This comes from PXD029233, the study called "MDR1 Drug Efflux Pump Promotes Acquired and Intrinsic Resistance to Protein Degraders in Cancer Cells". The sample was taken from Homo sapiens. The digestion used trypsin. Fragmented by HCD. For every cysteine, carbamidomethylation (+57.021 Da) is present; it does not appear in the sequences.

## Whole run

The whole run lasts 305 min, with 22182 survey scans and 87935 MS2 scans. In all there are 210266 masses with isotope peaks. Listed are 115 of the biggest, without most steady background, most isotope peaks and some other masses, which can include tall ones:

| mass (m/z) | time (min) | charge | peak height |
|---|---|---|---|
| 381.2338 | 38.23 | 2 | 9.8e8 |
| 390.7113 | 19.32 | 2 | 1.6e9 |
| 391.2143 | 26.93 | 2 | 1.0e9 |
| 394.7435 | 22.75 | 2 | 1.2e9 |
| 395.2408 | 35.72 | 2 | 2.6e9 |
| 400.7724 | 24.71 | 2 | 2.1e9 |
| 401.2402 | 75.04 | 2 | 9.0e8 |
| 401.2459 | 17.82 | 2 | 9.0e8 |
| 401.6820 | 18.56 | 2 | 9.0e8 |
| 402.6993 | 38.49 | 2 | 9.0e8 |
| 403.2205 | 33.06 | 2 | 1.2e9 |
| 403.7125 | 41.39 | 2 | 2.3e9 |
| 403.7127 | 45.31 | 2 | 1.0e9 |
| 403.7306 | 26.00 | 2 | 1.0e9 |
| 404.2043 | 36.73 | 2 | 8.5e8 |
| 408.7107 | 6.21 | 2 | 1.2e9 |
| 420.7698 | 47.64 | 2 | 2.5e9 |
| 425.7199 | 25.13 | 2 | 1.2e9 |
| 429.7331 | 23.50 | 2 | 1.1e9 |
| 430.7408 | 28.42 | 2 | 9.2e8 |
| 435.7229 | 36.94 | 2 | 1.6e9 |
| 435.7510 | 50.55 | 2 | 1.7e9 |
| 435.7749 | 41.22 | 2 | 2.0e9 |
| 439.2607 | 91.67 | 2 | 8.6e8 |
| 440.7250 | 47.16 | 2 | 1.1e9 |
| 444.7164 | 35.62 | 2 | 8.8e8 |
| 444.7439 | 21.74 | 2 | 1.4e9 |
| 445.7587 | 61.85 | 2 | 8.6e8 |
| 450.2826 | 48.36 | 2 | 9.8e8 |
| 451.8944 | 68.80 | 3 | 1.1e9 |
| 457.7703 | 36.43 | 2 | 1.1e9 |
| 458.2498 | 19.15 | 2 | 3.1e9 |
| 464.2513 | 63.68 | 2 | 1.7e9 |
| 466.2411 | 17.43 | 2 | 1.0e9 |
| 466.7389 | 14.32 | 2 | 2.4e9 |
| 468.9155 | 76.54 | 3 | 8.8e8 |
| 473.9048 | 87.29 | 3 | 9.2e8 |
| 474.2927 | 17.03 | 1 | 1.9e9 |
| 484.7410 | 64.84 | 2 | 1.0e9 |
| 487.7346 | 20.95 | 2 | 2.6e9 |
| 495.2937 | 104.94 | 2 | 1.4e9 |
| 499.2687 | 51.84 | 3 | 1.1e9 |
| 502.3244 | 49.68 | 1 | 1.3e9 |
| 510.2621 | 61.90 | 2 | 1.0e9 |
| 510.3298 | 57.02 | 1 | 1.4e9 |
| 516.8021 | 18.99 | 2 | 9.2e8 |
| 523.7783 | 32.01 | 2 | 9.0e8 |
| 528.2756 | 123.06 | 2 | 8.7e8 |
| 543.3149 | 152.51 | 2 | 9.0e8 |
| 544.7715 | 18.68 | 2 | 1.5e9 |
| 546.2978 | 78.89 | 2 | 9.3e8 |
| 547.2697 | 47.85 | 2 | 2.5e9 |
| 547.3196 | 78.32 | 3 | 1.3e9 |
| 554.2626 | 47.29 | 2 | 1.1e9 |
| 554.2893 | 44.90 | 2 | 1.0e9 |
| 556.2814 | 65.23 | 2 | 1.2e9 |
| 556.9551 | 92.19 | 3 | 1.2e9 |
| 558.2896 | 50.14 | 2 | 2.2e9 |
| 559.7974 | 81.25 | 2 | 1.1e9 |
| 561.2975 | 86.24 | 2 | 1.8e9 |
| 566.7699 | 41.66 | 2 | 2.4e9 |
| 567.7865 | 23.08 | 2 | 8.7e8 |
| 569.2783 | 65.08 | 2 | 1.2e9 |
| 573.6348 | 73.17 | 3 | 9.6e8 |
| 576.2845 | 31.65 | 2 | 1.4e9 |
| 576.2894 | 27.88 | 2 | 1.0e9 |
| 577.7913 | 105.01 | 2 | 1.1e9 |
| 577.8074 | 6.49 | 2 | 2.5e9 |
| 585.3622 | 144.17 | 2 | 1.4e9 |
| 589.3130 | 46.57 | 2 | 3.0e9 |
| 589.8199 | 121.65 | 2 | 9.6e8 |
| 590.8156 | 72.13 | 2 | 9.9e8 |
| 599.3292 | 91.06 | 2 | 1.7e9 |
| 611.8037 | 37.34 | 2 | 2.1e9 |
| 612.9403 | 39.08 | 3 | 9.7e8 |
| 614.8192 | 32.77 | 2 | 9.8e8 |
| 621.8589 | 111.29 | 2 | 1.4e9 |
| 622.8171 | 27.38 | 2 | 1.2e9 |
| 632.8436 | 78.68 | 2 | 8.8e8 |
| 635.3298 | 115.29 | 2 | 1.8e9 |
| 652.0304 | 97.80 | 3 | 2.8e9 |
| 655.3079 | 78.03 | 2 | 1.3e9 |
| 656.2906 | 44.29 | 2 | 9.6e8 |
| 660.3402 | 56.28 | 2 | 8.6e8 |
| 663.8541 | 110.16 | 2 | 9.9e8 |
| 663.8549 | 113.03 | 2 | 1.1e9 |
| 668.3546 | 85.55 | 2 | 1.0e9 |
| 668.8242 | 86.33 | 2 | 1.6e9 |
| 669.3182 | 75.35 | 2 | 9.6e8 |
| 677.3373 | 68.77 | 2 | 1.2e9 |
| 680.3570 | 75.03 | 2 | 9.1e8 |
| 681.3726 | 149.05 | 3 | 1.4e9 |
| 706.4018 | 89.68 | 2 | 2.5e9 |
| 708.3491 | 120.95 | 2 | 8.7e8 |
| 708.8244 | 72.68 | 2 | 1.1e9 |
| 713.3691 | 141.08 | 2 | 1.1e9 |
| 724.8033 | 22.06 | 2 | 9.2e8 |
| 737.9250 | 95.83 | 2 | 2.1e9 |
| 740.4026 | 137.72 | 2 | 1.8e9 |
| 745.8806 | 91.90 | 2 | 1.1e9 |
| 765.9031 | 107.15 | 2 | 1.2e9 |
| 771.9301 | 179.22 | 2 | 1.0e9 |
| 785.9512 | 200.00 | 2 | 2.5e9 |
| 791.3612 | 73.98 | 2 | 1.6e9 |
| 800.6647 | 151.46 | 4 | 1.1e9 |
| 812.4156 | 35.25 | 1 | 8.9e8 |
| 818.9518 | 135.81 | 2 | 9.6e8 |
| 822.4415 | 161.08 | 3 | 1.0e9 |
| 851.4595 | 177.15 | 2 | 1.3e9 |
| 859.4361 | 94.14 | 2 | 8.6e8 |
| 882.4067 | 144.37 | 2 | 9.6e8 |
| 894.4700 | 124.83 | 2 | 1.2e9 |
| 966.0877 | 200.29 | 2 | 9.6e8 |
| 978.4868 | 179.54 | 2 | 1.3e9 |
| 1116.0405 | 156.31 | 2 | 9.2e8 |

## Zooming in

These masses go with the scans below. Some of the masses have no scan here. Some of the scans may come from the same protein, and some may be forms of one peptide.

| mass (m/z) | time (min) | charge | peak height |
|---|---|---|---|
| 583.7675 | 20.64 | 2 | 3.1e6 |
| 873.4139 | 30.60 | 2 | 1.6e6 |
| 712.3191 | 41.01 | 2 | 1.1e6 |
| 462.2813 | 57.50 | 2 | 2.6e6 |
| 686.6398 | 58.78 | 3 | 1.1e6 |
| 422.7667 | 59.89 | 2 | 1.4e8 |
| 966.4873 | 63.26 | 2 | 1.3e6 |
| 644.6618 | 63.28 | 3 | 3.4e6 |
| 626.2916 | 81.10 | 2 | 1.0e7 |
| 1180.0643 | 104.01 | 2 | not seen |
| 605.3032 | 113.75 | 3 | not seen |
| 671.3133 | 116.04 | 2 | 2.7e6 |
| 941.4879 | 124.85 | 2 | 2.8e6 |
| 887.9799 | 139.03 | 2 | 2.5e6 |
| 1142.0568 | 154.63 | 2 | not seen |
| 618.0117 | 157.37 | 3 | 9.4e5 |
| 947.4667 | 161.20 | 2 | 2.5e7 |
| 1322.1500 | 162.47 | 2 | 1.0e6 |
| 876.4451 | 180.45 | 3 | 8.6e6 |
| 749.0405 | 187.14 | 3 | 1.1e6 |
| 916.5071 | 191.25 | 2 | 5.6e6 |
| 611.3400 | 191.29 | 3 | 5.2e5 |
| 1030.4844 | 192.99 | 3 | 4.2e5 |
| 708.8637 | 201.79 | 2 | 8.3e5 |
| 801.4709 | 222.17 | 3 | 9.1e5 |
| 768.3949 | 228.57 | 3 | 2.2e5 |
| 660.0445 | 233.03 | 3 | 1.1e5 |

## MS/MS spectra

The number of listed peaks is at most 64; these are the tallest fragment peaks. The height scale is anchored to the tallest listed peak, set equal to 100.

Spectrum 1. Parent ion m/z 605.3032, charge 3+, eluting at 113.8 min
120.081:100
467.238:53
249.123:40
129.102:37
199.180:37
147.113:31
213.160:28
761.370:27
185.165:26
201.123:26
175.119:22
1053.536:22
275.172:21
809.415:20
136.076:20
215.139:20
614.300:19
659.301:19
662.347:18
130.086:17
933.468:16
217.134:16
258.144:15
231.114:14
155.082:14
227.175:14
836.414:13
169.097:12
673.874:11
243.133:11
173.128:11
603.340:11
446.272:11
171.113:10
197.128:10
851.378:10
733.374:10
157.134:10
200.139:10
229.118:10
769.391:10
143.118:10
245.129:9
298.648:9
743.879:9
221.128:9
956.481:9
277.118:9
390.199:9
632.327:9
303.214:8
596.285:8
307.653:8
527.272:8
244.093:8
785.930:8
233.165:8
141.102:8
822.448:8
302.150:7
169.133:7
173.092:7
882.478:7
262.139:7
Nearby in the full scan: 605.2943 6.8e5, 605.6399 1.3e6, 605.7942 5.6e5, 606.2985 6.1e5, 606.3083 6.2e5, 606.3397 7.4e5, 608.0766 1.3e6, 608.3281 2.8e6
Possible peptides:
#1 RQNNTFPFFSEGITR (99%)
Source protein: TBC1 domain family member 2A (TBC1D2, Q9BYX2)
Fragment annotation:
y1: 175.12
y4: 446.27
y6: 662.35
y7: 809.42
y8: 956.48
y9: 1053.54
y9++: 527.27
b5: 614.30
b5++: 307.65
b6: 761.37
b5-H2O: 596.29
b5-H2O++: 298.65
a6: 733.37
imm. F: 120.08

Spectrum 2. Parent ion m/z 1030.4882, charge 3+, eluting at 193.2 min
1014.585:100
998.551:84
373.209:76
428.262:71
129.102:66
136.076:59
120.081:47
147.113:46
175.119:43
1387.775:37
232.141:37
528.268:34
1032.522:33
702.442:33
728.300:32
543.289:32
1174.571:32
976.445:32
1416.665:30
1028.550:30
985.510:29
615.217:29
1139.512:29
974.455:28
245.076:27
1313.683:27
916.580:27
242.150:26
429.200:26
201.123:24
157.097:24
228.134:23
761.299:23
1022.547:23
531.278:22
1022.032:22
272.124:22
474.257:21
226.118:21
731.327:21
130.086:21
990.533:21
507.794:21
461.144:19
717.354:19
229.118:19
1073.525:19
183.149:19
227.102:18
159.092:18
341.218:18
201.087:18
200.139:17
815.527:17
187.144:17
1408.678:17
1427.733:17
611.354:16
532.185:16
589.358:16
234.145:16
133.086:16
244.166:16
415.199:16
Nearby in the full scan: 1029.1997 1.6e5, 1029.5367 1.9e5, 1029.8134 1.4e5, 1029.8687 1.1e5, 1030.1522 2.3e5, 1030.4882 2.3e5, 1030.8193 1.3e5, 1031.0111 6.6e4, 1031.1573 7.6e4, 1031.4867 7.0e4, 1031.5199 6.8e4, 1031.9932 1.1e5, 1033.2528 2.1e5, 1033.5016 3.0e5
Possible peptides:
#1 VPM[Oxidation]N[Deamidated]GFAELYGSNGPQSFTVEQWGTPEK at M+2 (85%)
Source protein: Isoform 4 of E3 ubiquitin-protein ligase NEDD4 (NEDD4, P46934-4) (or a close relative)
Fragment annotation:
y1: 147.11
y3: 373.21
y4: 474.26
y5: 531.28
y6: 717.35
y8: 974.46
y9: 1073.53
y10: 1174.57
y12: 1408.68
b9: 976.45
b10: 1139.51
y1-H2O: 129.10
y1-NH3: 130.09
y4-NH3++: 229.12
y9-H2O++: 528.27
imm. F: 120.08
imm. Y: 136.08
imm. W: 159.09

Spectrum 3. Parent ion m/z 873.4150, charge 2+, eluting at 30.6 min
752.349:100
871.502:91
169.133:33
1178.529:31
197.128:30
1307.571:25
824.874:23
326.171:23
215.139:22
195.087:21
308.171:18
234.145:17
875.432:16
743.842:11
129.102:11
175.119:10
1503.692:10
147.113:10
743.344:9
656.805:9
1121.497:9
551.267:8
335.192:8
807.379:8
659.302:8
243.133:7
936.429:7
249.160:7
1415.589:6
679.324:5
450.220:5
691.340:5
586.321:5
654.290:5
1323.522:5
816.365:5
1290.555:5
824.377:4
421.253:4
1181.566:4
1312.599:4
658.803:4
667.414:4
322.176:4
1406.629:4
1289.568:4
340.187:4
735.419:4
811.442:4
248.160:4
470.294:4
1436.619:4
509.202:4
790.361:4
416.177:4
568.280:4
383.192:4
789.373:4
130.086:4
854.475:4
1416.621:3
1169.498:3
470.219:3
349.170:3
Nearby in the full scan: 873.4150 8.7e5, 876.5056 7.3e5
Possible peptides:
#1 EIPVEGGQEQQTDSTK (99%)
Source protein: Isoform 2 of Ras GTPase-activating protein nGAP (RASAL2, Q9UJF2-2)
Fragment annotation:
y1: 147.11
y2: 248.16
y3: 335.19
y4: 450.22
y5: 551.27
y6: 679.32
y7: 807.38
y8: 936.43
y10: 1121.50
y11: 1178.53
y12: 1307.57
y12++: 654.29
y13: 1406.63
y14: 1503.69
y14++: 752.35
b2: 243.13
b3: 340.19
y1-H2O: 129.10
y1-NH3: 130.09
y7-H2O: 789.37
y7-NH3: 790.36
y12-H2O: 1289.57
y12-NH3: 1290.56
y14-H2O++: 743.34
y14-NH3++: 743.84
b3-H2O: 322.18
a2: 215.14
int. PV-CO: 169.13
int. PV: 197.13
int. PVE: 326.17
int. PVEG: 383.19

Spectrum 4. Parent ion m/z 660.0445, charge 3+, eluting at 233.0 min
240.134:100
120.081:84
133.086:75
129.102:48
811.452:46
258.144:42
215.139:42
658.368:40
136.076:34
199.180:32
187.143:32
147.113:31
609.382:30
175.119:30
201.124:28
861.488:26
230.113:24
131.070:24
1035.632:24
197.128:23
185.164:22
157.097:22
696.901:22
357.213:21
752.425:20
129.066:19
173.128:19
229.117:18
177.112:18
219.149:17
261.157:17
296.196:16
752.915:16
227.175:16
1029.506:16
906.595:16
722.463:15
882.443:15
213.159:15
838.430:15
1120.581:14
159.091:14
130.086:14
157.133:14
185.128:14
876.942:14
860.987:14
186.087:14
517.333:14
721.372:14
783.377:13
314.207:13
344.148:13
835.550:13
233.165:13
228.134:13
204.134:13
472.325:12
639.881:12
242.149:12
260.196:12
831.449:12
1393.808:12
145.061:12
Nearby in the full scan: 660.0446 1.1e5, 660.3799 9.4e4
Possible peptides:
#1 [Carbamyl]-TLVTQNSGVEALIHAILR (90%)
Source protein: Junction plakoglobin (JUP, P14923)
Fragment annotation:
y1: 175.12
y4: 472.33
y5: 609.38
y6: 722.46
y7: 835.55
y8: 906.60
y9: 1035.63
y12++: 639.88
y13++: 696.90
y15++: 811.45
y16++: 860.99
b1: 145.06
b2: 258.14
b3: 357.21
y14-NH3++: 752.43
b2-H2O: 240.13
int. LVT-H2O: 296.20
int. LVT: 314.21
y16++ iso1: 861.49

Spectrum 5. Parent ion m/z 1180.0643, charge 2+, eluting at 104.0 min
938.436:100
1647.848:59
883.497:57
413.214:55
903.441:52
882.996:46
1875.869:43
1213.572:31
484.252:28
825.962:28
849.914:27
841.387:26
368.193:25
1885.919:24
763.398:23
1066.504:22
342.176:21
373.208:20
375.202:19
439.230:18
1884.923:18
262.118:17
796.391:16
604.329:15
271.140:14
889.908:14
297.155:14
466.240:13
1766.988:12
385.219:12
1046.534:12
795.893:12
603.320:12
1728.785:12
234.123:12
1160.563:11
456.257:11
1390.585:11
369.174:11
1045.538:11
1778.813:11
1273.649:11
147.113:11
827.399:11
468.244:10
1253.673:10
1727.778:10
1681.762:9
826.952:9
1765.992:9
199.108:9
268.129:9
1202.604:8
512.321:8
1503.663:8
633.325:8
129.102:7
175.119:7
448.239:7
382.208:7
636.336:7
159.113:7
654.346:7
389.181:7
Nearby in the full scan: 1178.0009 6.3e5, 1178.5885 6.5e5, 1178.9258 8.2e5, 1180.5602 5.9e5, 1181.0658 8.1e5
Possible peptides:
#1 GAAAAAAPPPPIEEECPEDLPEK (90%)
Source protein: Retrotransposon-derived protein PEG10 (PEG10, Q86TG7)
Fragment annotation:
y1: 147.11
y3: 373.21
y14: 1681.76
y14++: 841.39
y15: 1778.81
y15++: 889.91
y16: 1875.87
y16++: 938.44
b4: 271.14
b5: 342.18
b6: 413.21
b7: 484.25
y1-H2O: 129.10
b7-H2O: 466.24
a6: 385.22
a7: 456.26

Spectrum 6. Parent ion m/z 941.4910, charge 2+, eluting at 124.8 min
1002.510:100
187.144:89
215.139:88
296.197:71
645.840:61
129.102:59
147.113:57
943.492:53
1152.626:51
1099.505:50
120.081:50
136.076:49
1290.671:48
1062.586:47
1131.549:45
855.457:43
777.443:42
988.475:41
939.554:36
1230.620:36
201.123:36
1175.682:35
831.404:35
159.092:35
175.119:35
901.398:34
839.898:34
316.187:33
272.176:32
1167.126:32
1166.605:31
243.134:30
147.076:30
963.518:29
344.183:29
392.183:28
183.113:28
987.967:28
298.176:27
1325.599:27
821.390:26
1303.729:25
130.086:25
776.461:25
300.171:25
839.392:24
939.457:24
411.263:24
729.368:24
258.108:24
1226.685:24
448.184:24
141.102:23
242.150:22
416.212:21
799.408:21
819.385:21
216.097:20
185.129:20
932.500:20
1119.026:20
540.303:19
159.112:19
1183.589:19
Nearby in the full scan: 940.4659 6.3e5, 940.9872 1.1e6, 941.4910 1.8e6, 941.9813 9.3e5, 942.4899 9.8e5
Possible peptides:
#1 VTLYDPM[Oxidation]NGVLTSVQTK (90%)
Source protein: Isoform 4 of E3 ubiquitin-protein ligase NEDD4 (NEDD4, P46934-4)
Fragment annotation:
y1: 147.11
y12: 1290.67
y12++: 645.84
b2: 201.12
y1-H2O: 129.10
y1-NH3: 130.09
b2-H2O: 183.11
b3-H2O: 296.20
imm. Y: 136.08

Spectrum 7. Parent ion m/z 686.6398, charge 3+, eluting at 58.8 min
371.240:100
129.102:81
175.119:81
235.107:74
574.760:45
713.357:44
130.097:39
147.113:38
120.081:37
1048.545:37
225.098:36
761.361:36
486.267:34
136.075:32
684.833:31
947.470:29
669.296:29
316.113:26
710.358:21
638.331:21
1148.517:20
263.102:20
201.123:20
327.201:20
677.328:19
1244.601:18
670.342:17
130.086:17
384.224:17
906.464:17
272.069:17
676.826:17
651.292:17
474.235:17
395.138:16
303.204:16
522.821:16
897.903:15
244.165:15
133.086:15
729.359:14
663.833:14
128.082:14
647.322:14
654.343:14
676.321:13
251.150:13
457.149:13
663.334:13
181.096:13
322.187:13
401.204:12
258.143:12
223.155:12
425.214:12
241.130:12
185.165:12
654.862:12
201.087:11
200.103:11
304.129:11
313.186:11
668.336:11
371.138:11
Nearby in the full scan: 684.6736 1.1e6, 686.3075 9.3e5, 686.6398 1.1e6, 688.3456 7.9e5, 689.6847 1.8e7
Possible peptides:
#1 DFGSEPQM[Oxidation]ADHLPPQESR at M+1 (55%)
Source protein: YLP motif-containing protein 1 (YLPM1, P49750), if the peptide is right
Fragment annotation:
y1: 175.12
y6: 713.36
y13++: 761.36
y16++: 897.90
b2: 263.10
y13-CH4SO++: 729.36
a2: 235.11
imm. F: 120.08

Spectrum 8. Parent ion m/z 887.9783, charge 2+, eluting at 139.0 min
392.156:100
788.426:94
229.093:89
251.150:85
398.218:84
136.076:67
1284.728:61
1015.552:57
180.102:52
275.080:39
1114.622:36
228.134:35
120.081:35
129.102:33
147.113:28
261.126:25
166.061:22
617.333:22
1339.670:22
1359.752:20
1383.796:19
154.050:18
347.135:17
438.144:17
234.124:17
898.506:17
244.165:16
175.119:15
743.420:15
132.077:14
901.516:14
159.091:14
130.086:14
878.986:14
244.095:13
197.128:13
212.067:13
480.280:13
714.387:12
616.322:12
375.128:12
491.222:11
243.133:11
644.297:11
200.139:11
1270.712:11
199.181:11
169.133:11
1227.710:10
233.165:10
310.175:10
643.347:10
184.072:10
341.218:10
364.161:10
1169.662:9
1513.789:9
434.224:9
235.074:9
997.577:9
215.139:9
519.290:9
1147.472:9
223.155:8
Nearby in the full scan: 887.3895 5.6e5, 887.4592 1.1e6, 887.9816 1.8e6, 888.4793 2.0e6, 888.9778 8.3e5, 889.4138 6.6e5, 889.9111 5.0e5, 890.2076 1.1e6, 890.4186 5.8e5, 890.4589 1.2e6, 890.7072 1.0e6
Possible peptides:
#1 NNYVGLVNIPTASVTGR (99%)
Source protein: Isoform 2 of Ras GTPase-activating protein nGAP (RASAL2, Q9UJF2-2) (or a close relative)
Fragment annotation:
y1: 175.12
y5: 519.29
y8: 788.43
y9: 901.52
y10: 1015.55
y11: 1114.62
y12: 1227.71
y13: 1284.73
y14: 1383.80
b2: 229.09
b3: 392.16
b4: 491.22
b2-NH3: 212.07
b3-NH3: 375.13
a3: 364.16
int. NI-CO: 200.14
int. NI: 228.13
imm. Y: 136.08

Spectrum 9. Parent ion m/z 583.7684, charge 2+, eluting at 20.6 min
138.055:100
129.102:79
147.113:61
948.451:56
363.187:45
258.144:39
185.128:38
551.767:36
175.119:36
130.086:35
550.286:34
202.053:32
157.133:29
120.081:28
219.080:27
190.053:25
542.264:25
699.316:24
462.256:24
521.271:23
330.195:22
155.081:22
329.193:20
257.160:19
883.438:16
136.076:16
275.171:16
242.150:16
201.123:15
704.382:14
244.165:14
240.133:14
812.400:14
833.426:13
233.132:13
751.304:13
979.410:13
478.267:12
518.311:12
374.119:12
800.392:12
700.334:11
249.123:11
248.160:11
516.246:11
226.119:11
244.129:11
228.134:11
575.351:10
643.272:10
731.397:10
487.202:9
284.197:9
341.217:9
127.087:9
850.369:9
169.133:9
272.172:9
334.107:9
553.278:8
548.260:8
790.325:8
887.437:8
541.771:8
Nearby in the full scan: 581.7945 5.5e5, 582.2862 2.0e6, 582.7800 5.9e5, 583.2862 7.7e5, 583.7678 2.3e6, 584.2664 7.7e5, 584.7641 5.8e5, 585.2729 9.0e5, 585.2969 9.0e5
Possible peptides:
#1 AM[Oxidation]DEEIVSEK (99%)
Source protein: Sodium/hydrogen exchanger 6 (SLC9A6, Q92581)
Fragment annotation:
y1: 147.11
y3: 363.19
y4: 462.26
y6: 704.38
y7: 833.43
y8: 948.45
b2: 219.08
b3: 334.11
y1-H2O: 129.10
y1-NH3: 130.09
y2-H2O: 258.14
b2-CH4SO: 155.08
prec-CH4SO++: 551.77
int. DEE: 374.12
int. DEEI: 487.20

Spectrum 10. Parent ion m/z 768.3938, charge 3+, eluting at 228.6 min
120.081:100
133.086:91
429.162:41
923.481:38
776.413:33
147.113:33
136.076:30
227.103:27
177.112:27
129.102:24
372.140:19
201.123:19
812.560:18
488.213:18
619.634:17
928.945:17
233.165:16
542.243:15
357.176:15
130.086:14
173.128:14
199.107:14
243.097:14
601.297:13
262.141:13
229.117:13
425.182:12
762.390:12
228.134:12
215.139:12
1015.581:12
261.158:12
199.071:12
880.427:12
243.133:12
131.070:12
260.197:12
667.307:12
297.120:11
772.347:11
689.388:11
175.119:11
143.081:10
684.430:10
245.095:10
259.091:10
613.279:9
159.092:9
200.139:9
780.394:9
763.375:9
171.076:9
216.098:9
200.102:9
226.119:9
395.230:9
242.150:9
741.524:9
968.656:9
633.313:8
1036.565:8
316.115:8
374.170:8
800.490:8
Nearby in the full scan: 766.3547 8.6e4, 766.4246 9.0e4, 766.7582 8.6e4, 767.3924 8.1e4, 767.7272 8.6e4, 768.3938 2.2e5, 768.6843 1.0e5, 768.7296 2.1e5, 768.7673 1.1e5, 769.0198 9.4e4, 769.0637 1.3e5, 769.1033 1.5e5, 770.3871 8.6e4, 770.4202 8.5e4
Possible peptides:
#1 LENYFIPEFNLFSSNLIDK (99%)
Source protein: Cyclic GMP-AMP synthase (CGAS, Q8N884)
Fragment annotation:
y1: 147.11
y2: 262.14
y6: 689.39
y7: 776.41
y8: 923.48
y9: 1036.57
y13++: 762.39
b2: 243.13
b3: 357.18
b5: 667.31
b6: 780.39
y1-H2O: 129.10
y1-NH3: 130.09
a2: 215.14
int. PEF: 374.17
int. NYF: 425.18
int. PEFN: 488.21
int. PEFNL: 601.30
imm. F: 120.08
imm. Y: 136.08

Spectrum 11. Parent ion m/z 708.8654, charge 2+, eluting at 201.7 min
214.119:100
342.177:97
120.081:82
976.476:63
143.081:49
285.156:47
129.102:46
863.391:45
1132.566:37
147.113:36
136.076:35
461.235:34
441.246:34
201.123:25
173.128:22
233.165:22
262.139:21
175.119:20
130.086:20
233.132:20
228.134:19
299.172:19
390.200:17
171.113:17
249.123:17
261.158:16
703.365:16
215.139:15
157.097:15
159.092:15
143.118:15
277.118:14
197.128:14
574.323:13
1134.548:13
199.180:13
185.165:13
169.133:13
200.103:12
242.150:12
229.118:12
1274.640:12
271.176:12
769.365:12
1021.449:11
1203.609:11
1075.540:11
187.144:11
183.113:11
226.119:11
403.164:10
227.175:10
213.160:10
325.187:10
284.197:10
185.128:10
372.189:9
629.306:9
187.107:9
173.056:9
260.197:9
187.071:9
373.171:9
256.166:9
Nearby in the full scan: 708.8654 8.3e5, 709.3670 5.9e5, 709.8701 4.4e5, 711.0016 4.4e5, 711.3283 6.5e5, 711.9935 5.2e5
Possible peptides:
#1 [Carbamyl]-VAAGVLCELAQDK (90%)
Source protein: Junction plakoglobin (JUP, P14923) (or a close relative)
Fragment annotation:
y1: 147.11
y2: 262.14
y3: 390.20
y4: 461.24
y5: 574.32
y6: 703.37
y7: 863.39
y8: 976.48
y9: 1075.54
y10: 1132.57
y11: 1203.61
y12: 1274.64
b1: 143.08
b2: 214.12
b3: 285.16
b4: 342.18
b5: 441.25
y1-H2O: 129.10
y1-NH3: 130.09
y3-H2O: 372.19
y3-NH3: 373.17
y12-NH3++: 629.31
int. GV: 157.10
int. LA: 185.13
int. VL-CO: 185.17
int. AQ: 200.10
int. VL: 213.16
int. AGV: 228.13
int. AAGV: 299.17
int. LCE: 403.16

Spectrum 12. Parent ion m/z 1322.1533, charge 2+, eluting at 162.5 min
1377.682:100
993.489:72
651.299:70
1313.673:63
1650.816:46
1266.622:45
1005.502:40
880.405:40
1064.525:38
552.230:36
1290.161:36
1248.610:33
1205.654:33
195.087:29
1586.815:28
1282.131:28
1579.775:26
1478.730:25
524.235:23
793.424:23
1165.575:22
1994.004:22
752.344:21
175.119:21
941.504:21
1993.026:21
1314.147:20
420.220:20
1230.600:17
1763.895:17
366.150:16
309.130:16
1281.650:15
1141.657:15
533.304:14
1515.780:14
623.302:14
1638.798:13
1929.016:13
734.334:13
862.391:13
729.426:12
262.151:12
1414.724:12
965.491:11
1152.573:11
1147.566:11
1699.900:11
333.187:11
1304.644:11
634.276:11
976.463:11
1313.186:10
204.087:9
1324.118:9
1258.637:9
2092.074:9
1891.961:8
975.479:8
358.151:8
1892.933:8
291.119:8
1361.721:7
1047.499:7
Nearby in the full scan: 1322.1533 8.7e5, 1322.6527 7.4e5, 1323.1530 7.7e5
Possible peptides:
#1 GHNGWVTQIATTPQFPDM[Oxidation]ILSASR (99%)
Source protein: Small ribosomal subunit protein RACK1 (RACK1, P63244)
Fragment annotation:
y1: 175.12
y2: 262.15
y3: 333.19
y4: 420.22
y5: 533.30
y7: 793.42
y9: 1005.50
y10: 1152.57
y12: 1377.68
y13: 1478.73
y14: 1579.78
y15: 1650.82
y16: 1763.90
y17: 1891.96
y19: 2092.07
b2: 195.09
b3: 309.13
b4: 366.15
b5: 552.23
b6: 651.30
b7: 752.34
b8: 880.41
b9: 993.49
b10: 1064.53
b11: 1165.58
b12: 1266.62
b15: 1638.80
y7-CH4SO: 729.43
y9-CH4SO: 941.50
y13-CH4SO: 1414.72
y14-CH4SO: 1515.78
y15-CH4SO: 1586.82
y16-CH4SO: 1699.90
y18-CH4SO: 1929.02
b3-H2O: 291.12
b6-NH3: 634.28
b7-H2O: 734.33
b8-H2O: 862.39
b9-H2O: 975.48
b9-NH3: 976.46
b10-NH3: 1047.50
b11-H2O: 1147.57
b12-H2O: 1248.61
a5: 524.24
a6: 623.30
a9: 965.49
prec-CH4SO++: 1290.16
int. NGW: 358.15

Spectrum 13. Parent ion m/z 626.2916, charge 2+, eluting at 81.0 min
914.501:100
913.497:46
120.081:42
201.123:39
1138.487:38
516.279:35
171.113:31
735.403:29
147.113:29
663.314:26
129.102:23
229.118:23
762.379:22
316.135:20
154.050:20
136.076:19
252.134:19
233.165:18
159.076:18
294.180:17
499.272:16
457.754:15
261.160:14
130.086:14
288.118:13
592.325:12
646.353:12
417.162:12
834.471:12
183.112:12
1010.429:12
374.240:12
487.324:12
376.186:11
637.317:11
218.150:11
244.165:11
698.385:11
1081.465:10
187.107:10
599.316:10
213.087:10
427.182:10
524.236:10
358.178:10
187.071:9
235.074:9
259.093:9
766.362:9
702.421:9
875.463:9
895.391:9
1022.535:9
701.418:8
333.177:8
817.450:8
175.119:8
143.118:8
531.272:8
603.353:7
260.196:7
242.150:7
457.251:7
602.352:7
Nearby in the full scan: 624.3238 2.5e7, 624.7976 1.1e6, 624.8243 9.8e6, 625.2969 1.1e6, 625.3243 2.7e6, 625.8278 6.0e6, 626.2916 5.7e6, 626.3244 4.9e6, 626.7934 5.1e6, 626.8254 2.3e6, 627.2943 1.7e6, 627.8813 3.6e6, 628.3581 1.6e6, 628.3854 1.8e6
Possible peptides:
#1 IGADEEIDDFK (99%)
Source protein: Peptidyl-prolyl cis-trans isomerase-like 4 (PPIL4, Q8WUA2)
Fragment annotation:
y1: 147.11
y2: 294.18
y4: 524.24
y5: 637.32
y6: 766.36
y8: 1010.43
y9: 1081.47
y10: 1138.49
b2: 171.11
b3: 242.15
y1-H2O: 129.10
y1-NH3: 130.09
a2: 143.12
imm. F: 120.08
Probable second peptide in the scan: EVFLVM[Oxidation]PTGGGK (2+), giving b2 229.12, b3 376.19, y6 516.28, y7 663.31, y8 762.38, y9 875.46, y10 1022.54

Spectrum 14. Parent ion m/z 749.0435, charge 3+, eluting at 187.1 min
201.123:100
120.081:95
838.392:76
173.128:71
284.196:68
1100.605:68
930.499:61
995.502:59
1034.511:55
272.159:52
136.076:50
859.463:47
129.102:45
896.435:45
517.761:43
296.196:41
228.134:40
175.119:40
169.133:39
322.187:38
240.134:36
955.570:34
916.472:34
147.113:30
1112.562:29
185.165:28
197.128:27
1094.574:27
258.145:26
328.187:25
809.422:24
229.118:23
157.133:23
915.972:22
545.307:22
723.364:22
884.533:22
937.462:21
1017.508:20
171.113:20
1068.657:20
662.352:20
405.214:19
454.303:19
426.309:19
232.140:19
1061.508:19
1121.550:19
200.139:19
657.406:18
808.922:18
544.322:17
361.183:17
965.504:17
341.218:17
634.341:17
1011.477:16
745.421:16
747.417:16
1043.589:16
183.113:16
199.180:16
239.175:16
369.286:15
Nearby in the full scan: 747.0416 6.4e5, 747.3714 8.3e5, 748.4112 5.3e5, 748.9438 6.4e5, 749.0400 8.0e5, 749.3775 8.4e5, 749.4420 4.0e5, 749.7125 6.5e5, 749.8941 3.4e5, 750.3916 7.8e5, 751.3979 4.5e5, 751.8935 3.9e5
Possible peptides:
#1 AKYDAIFDSLSPVN[Deamidated]GFLSGDK (98%)
Source protein: Epidermal growth factor receptor substrate 15 (EPS15, P42566)
Fragment annotation:
y1: 147.11
y7: 723.36
y8: 838.39
y9: 937.46
y10: 1034.51
y10++: 517.76
y11: 1121.55
b2: 200.14
b6: 662.35
b7: 809.42
b7++: 405.21
b9: 1011.48
y1-H2O: 129.10
b2-NH3: 183.11
int. LSG-H2O: 240.13
int. LSG: 258.15
imm. F: 120.08
imm. Y: 136.08

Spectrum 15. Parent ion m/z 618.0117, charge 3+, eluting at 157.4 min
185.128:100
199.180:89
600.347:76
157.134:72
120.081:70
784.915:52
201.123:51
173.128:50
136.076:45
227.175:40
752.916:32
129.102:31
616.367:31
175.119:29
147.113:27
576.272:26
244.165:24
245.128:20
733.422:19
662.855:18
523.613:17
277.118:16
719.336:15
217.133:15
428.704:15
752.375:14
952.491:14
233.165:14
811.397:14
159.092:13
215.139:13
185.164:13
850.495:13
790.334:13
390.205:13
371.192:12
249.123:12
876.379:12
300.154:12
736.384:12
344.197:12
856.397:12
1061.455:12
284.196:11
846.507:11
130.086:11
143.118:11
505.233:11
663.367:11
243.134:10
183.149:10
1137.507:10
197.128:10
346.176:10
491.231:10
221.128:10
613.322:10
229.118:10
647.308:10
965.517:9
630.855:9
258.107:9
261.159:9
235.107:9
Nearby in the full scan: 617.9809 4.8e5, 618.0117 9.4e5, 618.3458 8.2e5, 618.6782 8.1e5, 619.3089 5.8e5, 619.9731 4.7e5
Possible peptides:
#1 ALVPFVM[Oxidation]IDHIPNTIR (99%)
Source protein: tRNA (32-2'-O)-methyltransferase regulator THADA (THADA, Q6YHU6)
Fragment annotation:
y1: 175.12
y5: 600.35
y7: 850.50
y8: 965.52
y10++: 613.32
y11++: 662.86
y12++: 736.38
y13++: 784.92
y13+++: 523.61
b2: 185.13
b3: 284.20
y11-CH4SO++: 630.86
y13-CH4SO++: 752.92
a2: 157.13
int. VPF: 344.20
int. PFVM[Oxidation]: 491.23
imm. F: 120.08

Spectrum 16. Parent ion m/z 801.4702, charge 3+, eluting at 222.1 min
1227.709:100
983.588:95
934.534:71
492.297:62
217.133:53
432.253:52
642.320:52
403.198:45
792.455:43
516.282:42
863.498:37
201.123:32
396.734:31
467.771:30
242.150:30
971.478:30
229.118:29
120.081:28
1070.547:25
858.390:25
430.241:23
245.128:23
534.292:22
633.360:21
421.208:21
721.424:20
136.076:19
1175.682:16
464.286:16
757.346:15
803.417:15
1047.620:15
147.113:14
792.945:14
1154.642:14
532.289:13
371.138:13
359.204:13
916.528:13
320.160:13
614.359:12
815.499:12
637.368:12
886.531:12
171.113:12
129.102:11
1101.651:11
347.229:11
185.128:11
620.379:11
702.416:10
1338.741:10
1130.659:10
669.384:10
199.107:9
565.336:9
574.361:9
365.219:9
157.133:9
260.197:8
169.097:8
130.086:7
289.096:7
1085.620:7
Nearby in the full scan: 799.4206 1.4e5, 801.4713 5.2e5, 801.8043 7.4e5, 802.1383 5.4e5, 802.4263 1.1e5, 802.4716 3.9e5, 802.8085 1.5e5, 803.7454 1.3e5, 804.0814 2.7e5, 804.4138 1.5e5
Possible peptides:
#1 TPPGLVGVAAALQPFPALQNISLK (98%)
Source protein: TBC1 domain family member 2A (TBC1D2, Q9BYX2)
Fragment annotation:
y1: 147.11
y2: 260.20
y3: 347.23
y5: 574.36
y6: 702.42
y7: 815.50
y8: 886.53
y9: 983.59
y9++: 492.30
y10: 1130.66
y11: 1227.71
y11++: 614.36
b2: 199.11
b6: 565.34
b8: 721.42
b9: 792.46
b10: 863.50
b11: 934.53
b12: 1047.62
b13: 1175.68
y1-H2O: 129.10
y1-NH3: 130.09
y12-NH3: 1338.74
y12-H2O++: 669.38
b11-H2O: 916.53
a2: 171.11
int. AL-CO: 157.13
int. PA: 169.10
int. AL: 185.13
int. IS: 201.12
int. PF-CO: 217.13
int. LQ: 242.15
int. PF: 245.13
int. PPGL: 365.22
int. PPGLV: 464.29
int. PALQNI: 637.37
imm. F: 120.08

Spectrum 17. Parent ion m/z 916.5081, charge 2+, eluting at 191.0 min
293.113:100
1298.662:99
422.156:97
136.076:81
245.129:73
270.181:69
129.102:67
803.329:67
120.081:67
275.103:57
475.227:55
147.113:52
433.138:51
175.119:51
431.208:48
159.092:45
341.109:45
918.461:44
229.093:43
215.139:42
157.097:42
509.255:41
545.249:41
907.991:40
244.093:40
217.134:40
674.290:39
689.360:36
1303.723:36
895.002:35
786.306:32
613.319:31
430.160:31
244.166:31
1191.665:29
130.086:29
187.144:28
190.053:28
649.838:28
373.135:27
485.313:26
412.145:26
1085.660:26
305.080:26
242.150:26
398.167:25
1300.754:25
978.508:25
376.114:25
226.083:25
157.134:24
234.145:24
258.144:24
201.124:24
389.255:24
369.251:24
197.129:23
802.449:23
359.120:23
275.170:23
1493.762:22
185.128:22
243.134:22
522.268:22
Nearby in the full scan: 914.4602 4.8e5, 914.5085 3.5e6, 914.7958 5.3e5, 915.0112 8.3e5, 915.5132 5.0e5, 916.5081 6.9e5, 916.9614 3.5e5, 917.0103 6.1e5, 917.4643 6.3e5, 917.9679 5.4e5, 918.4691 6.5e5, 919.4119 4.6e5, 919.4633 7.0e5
Possible peptides:
#1 [Carbamyl]-IIVDELKQEVISTSSK (90%)
Source protein: Small ribosomal subunit protein RACK1 (RACK1, P63244)
Fragment annotation:
y1: 147.11
y2: 234.15
y5: 509.26
y9: 978.51
b1: 157.10
b2: 270.18
b3: 369.25
b5: 613.32
y1-NH3: 130.09
a1: 129.10
prec-NH3++: 907.99

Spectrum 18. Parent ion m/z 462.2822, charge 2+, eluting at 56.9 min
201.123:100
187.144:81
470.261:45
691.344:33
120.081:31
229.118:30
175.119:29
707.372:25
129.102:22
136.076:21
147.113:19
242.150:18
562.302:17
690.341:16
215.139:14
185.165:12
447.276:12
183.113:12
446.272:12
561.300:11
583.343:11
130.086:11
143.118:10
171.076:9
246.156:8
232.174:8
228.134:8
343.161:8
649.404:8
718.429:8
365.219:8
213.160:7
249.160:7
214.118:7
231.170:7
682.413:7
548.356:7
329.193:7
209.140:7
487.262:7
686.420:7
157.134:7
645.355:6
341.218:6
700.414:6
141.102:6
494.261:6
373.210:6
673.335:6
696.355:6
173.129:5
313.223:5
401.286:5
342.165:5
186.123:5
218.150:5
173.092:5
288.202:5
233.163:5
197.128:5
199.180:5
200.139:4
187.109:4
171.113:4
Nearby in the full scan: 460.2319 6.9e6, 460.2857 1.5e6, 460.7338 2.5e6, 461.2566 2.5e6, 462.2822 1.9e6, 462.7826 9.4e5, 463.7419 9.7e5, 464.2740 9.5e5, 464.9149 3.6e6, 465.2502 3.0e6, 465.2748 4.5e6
Possible peptides:
#1 AGLVIPPEK (90%)
Source protein: Large ribosomal subunit protein mL45 (MRPL45, Q9BRJ2)
Fragment annotation:
y1: 147.11
y3: 373.21
y4: 470.26
y5: 583.34
y6: 682.41
b3: 242.15
b4: 341.22
y1-H2O: 129.10
y1-NH3: 130.09
a4: 313.22

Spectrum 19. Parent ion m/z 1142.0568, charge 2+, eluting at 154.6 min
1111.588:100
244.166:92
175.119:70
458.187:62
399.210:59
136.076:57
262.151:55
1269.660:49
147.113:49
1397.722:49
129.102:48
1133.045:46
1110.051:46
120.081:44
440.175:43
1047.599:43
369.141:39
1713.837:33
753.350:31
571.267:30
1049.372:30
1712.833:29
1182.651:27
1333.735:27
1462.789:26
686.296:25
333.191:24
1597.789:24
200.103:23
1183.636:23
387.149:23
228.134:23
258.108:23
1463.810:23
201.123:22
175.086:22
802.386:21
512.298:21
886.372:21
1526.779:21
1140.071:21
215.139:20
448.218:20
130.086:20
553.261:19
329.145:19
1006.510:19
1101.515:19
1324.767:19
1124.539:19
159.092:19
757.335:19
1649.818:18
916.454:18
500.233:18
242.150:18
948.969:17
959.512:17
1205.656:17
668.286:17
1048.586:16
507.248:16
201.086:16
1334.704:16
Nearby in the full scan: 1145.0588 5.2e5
Possible peptides:
#1 EAADAIDAEGASAPLM[Oxidation]ELLHSR (99%)
Source protein: Junction plakoglobin (JUP, P14923)
Fragment annotation:
y1: 175.12
y2: 262.15
y3: 399.21
y4: 512.30
y9: 1111.59
y11: 1269.66
y13: 1397.72
y14: 1526.78
y15: 1597.79
y16: 1712.83
y18++: 948.97
b2: 201.09
b4: 387.15
b5: 458.19
b6: 571.27
b7: 686.30
b8: 757.34
b9: 886.37
y9-CH4SO: 1047.60
y11-CH4SO: 1205.66
b4-H2O: 369.14
b5-H2O: 440.18
b6-H2O: 553.26
b7-H2O: 668.29
prec-CH4SO++: 1110.05
prec-H2O++: 1133.05
int. AAD: 258.11
int. AADA: 329.15
y16 iso1: 1713.84

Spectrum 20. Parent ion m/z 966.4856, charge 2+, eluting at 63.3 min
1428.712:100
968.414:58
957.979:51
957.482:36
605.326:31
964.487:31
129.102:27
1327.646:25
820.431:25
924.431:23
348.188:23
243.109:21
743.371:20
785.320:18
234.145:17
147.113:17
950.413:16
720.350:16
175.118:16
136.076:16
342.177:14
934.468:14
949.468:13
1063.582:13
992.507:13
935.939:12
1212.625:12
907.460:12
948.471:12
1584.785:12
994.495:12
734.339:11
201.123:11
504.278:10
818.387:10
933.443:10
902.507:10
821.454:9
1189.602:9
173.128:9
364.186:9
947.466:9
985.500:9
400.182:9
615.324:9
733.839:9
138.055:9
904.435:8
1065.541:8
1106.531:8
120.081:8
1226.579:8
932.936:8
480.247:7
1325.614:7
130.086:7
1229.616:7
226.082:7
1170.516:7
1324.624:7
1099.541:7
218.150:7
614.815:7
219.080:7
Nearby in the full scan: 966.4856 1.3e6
Possible peptides:
#1 RPTVSSDLENIDTGVNSK (99%)
Source protein: G2/mitotic-specific cyclin-B2 (CCNB2, O95067)
Fragment annotation:
y1: 147.11
y2: 234.15
y3: 348.19
y5: 504.28
y6: 605.33
y7: 720.35
y9: 947.47
y11: 1189.60
b7: 743.37
b9: 985.50
b10: 1099.54
b11: 1212.63
b12: 1327.65
b13: 1428.71
b15: 1584.79
y1-H2O: 129.10
y1-NH3: 130.09
prec-H2O++: 957.48
prec-NH3++: 957.98
int. TV-CO: 173.13
int. TV: 201.12

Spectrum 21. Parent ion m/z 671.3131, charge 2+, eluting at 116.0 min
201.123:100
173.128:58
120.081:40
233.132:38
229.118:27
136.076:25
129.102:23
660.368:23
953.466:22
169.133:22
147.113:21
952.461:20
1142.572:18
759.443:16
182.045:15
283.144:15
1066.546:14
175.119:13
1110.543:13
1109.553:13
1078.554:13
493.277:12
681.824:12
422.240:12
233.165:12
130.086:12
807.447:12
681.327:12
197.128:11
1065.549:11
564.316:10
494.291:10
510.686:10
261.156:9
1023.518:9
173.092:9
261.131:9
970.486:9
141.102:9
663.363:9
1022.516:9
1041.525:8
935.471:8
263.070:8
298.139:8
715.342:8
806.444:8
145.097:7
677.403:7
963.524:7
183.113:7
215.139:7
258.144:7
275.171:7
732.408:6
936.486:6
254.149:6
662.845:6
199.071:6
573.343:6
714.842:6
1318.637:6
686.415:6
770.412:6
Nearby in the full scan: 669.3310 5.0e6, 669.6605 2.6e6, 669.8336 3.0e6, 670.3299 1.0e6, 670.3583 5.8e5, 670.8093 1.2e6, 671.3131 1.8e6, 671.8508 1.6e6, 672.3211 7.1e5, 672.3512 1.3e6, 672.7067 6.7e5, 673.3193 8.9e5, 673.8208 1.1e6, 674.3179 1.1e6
Possible peptides:
#1 DM[Oxidation]DGFVSGLEVR at M+1 (90%)
Source protein: Epidermal growth factor receptor substrate 15 (EPS15, P42566)
Fragment annotation:
y1: 175.12
y5: 573.34
y6: 660.37
y7: 759.44
y9: 963.52
y10: 1078.55
b2: 263.07
b2-CH4SO: 199.07
imm. F: 120.08

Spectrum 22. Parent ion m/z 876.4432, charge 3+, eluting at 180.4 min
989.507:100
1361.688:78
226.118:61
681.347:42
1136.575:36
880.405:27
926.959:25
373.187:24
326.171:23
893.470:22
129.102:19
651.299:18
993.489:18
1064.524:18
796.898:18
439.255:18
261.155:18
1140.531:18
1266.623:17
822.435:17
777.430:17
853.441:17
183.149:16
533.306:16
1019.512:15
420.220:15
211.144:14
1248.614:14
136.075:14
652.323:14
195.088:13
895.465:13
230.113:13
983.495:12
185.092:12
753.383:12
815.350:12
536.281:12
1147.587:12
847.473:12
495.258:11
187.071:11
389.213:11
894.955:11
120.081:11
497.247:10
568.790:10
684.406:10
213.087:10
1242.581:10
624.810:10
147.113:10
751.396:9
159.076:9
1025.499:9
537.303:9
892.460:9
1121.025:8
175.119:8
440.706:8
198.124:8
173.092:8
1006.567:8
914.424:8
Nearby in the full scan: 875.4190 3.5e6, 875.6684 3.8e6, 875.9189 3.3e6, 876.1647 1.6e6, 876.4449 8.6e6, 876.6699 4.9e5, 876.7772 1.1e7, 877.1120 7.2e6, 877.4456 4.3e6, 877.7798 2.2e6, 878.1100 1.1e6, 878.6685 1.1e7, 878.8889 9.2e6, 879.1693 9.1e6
Compared with scan 12, this peptide measures about 15.98 Da lighter. The peaks in common include scan 12's b6, b8, b9, b10, b12, y1, y4 and y5. Shifted by that mass: scan 12's y7 to 777.43, y9 to 989.51, y10 to 1136.58, y12 to 1361.69.
Possible peptides:
#1 GHNGWVTQIATTPQFPDMILSASR (99%)
Source protein: Small ribosomal subunit protein RACK1 (RACK1, P63244)
Fragment annotation:
y1: 175.12
y4: 420.22
y5: 533.31
y7: 777.43
y7++: 389.21
y8: 892.46
y9: 989.51
y9++: 495.26
y10: 1136.58
y10++: 568.79
y12: 1361.69
y12++: 681.35
b2: 195.09
b6: 651.30
b8: 880.41
b8++: 440.71
b9: 993.49
b9++: 497.25
b10: 1064.52
b12: 1266.62
b12-H2O: 1248.61
b12-H2O++: 624.81
int. SA: 159.08
int. AT: 173.09
int. PD-CO: 185.09
int. PQ-CO: 198.12
int. PD: 213.09
int. PQ: 226.12
int. TQ: 230.11
int. PQF: 373.19
imm. F: 120.08

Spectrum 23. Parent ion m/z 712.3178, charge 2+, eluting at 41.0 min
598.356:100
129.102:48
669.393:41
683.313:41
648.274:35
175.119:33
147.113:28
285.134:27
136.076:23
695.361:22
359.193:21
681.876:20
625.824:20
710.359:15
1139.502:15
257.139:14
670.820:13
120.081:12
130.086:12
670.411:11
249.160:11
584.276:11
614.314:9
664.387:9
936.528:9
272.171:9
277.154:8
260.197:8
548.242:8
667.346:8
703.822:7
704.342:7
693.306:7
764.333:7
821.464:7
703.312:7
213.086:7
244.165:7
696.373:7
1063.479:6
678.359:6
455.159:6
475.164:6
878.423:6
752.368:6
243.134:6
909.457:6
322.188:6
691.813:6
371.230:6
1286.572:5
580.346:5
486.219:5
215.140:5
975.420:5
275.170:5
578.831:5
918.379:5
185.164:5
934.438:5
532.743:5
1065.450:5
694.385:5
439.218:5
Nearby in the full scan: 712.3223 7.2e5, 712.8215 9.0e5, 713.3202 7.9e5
Possible peptides:
#1 HFTCPTSSFPDK (99%)
Source protein: TBC1 domain family member 2A (TBC1D2, Q9BYX2)
Fragment annotation:
y1: 147.11
y3: 359.19
y8: 878.42
y10: 1139.50
y11: 1286.57
b2: 285.13
b8: 918.38
b9: 1065.45
y1-H2O: 129.10
y1-NH3: 130.09
a2: 257.14
prec-H2O++: 703.31
imm. F: 120.08

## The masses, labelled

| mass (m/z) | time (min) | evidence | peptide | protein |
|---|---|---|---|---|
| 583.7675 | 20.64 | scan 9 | AM[Oxidation]DEEIVSEK | SLC9A6 |
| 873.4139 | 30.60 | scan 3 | EIPVEGGQEQQTDSTK | RASAL2 |
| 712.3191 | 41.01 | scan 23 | HFTCPTSSFPDK | TBC1D2 |
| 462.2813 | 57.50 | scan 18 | AGLVIPPEK | MRPL45 |
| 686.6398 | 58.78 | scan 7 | DFGSEPQM[Oxidation]ADHLPPQESR at M+1 (uncertain) | YLPM1, if the peptide is right |
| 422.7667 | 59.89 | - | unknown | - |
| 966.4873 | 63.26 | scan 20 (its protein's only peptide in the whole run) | RPTVSSDLENIDTGVNSK | CCNB2 (rests on one peptide) |
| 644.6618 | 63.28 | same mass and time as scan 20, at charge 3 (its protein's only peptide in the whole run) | RPTVSSDLENIDTGVNSK | CCNB2 (rests on one peptide) |
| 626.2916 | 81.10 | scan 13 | IGADEEIDDFK | PPIL4 |
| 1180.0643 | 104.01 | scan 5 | GAAAAAAPPPPIEEECPEDLPEK | PEG10 |
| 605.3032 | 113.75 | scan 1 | RQNNTFPFFSEGITR | TBC1D2 |
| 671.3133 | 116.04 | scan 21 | DM[Oxidation]DGFVSGLEVR at M+1 | EPS15 |
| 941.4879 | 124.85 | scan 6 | VTLYDPM[Oxidation]NGVLTSVQTK | NEDD4 |
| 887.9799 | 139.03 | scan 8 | NNYVGLVNIPTASVTGR | RASAL2 (or a close relative) |
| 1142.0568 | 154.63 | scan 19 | EAADAIDAEGASAPLM[Oxidation]ELLHSR | JUP |
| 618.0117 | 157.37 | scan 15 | ALVPFVM[Oxidation]IDHIPNTIR | THADA |
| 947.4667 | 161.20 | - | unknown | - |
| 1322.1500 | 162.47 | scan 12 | GHNGWVTQIATTPQFPDM[Oxidation]ILSASR | RACK1 |
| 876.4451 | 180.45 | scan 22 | GHNGWVTQIATTPQFPDMILSASR | RACK1 |
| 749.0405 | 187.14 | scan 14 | AKYDAIFDSLSPVN[Deamidated]GFLSGDK | EPS15 |
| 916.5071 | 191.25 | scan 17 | [Carbamyl]-IIVDELKQEVISTSSK | RACK1 |
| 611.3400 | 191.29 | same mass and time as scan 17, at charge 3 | [Carbamyl]-IIVDELKQEVISTSSK | RACK1 |
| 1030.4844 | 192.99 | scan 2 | VPM[Oxidation]N[Deamidated]GFAELYGSNGPQSFTVEQWGTPEK at M+2 | NEDD4 (or a close relative) |
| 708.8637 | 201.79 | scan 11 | [Carbamyl]-VAAGVLCELAQDK | JUP (or a close relative) |
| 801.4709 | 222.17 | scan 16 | TPPGLVGVAAALQPFPALQNISLK | TBC1D2 |
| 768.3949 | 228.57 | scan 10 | LENYFIPEFNLFSSNLIDK | CGAS |
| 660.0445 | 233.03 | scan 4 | [Carbamyl]-TLVTQNSGVEALIHAILR | JUP |

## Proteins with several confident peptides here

- Scans 1, 16 and 23: 3 peptides of TBC1 domain family member 2A (TBC1D2, Q9BYX2). These scans cover residues 186-209, 286-300 and 683-694 of its 928 residues.
- Scans 2 and 6: 2 peptides of Isoform 4 of E3 ubiquitin-protein ligase NEDD4 (NEDD4, P46934-4). These scans cover residues 46-62 and 833-860 of its 900 residues. 1 of the peptides could also come from a close relative.
- Scans 3 and 8: 2 peptides of Isoform 2 of Ras GTPase-activating protein nGAP (RASAL2, Q9UJF2-2). These scans cover residues 110-125 and 392-408 of its 1280 residues. 1 of the peptides could also come from a close relative.
- Scans 4, 11 and 19: 3 peptides of Junction plakoglobin (JUP, P14923). These scans cover residues 427-444 and 603-637 of its 745 residues. 1 of the peptides could also come from a close relative.
- Scans 12, 17 and 22: 2 peptides of Small ribosomal subunit protein RACK1 (RACK1, P63244). These scans cover residues 13-36 and 265-280 of its 317 residues.
- Scans 14 and 21: 2 peptides of Epidermal growth factor receptor substrate 15 (EPS15, P42566). These scans cover residues 130-150 and 238-249 of its 896 residues.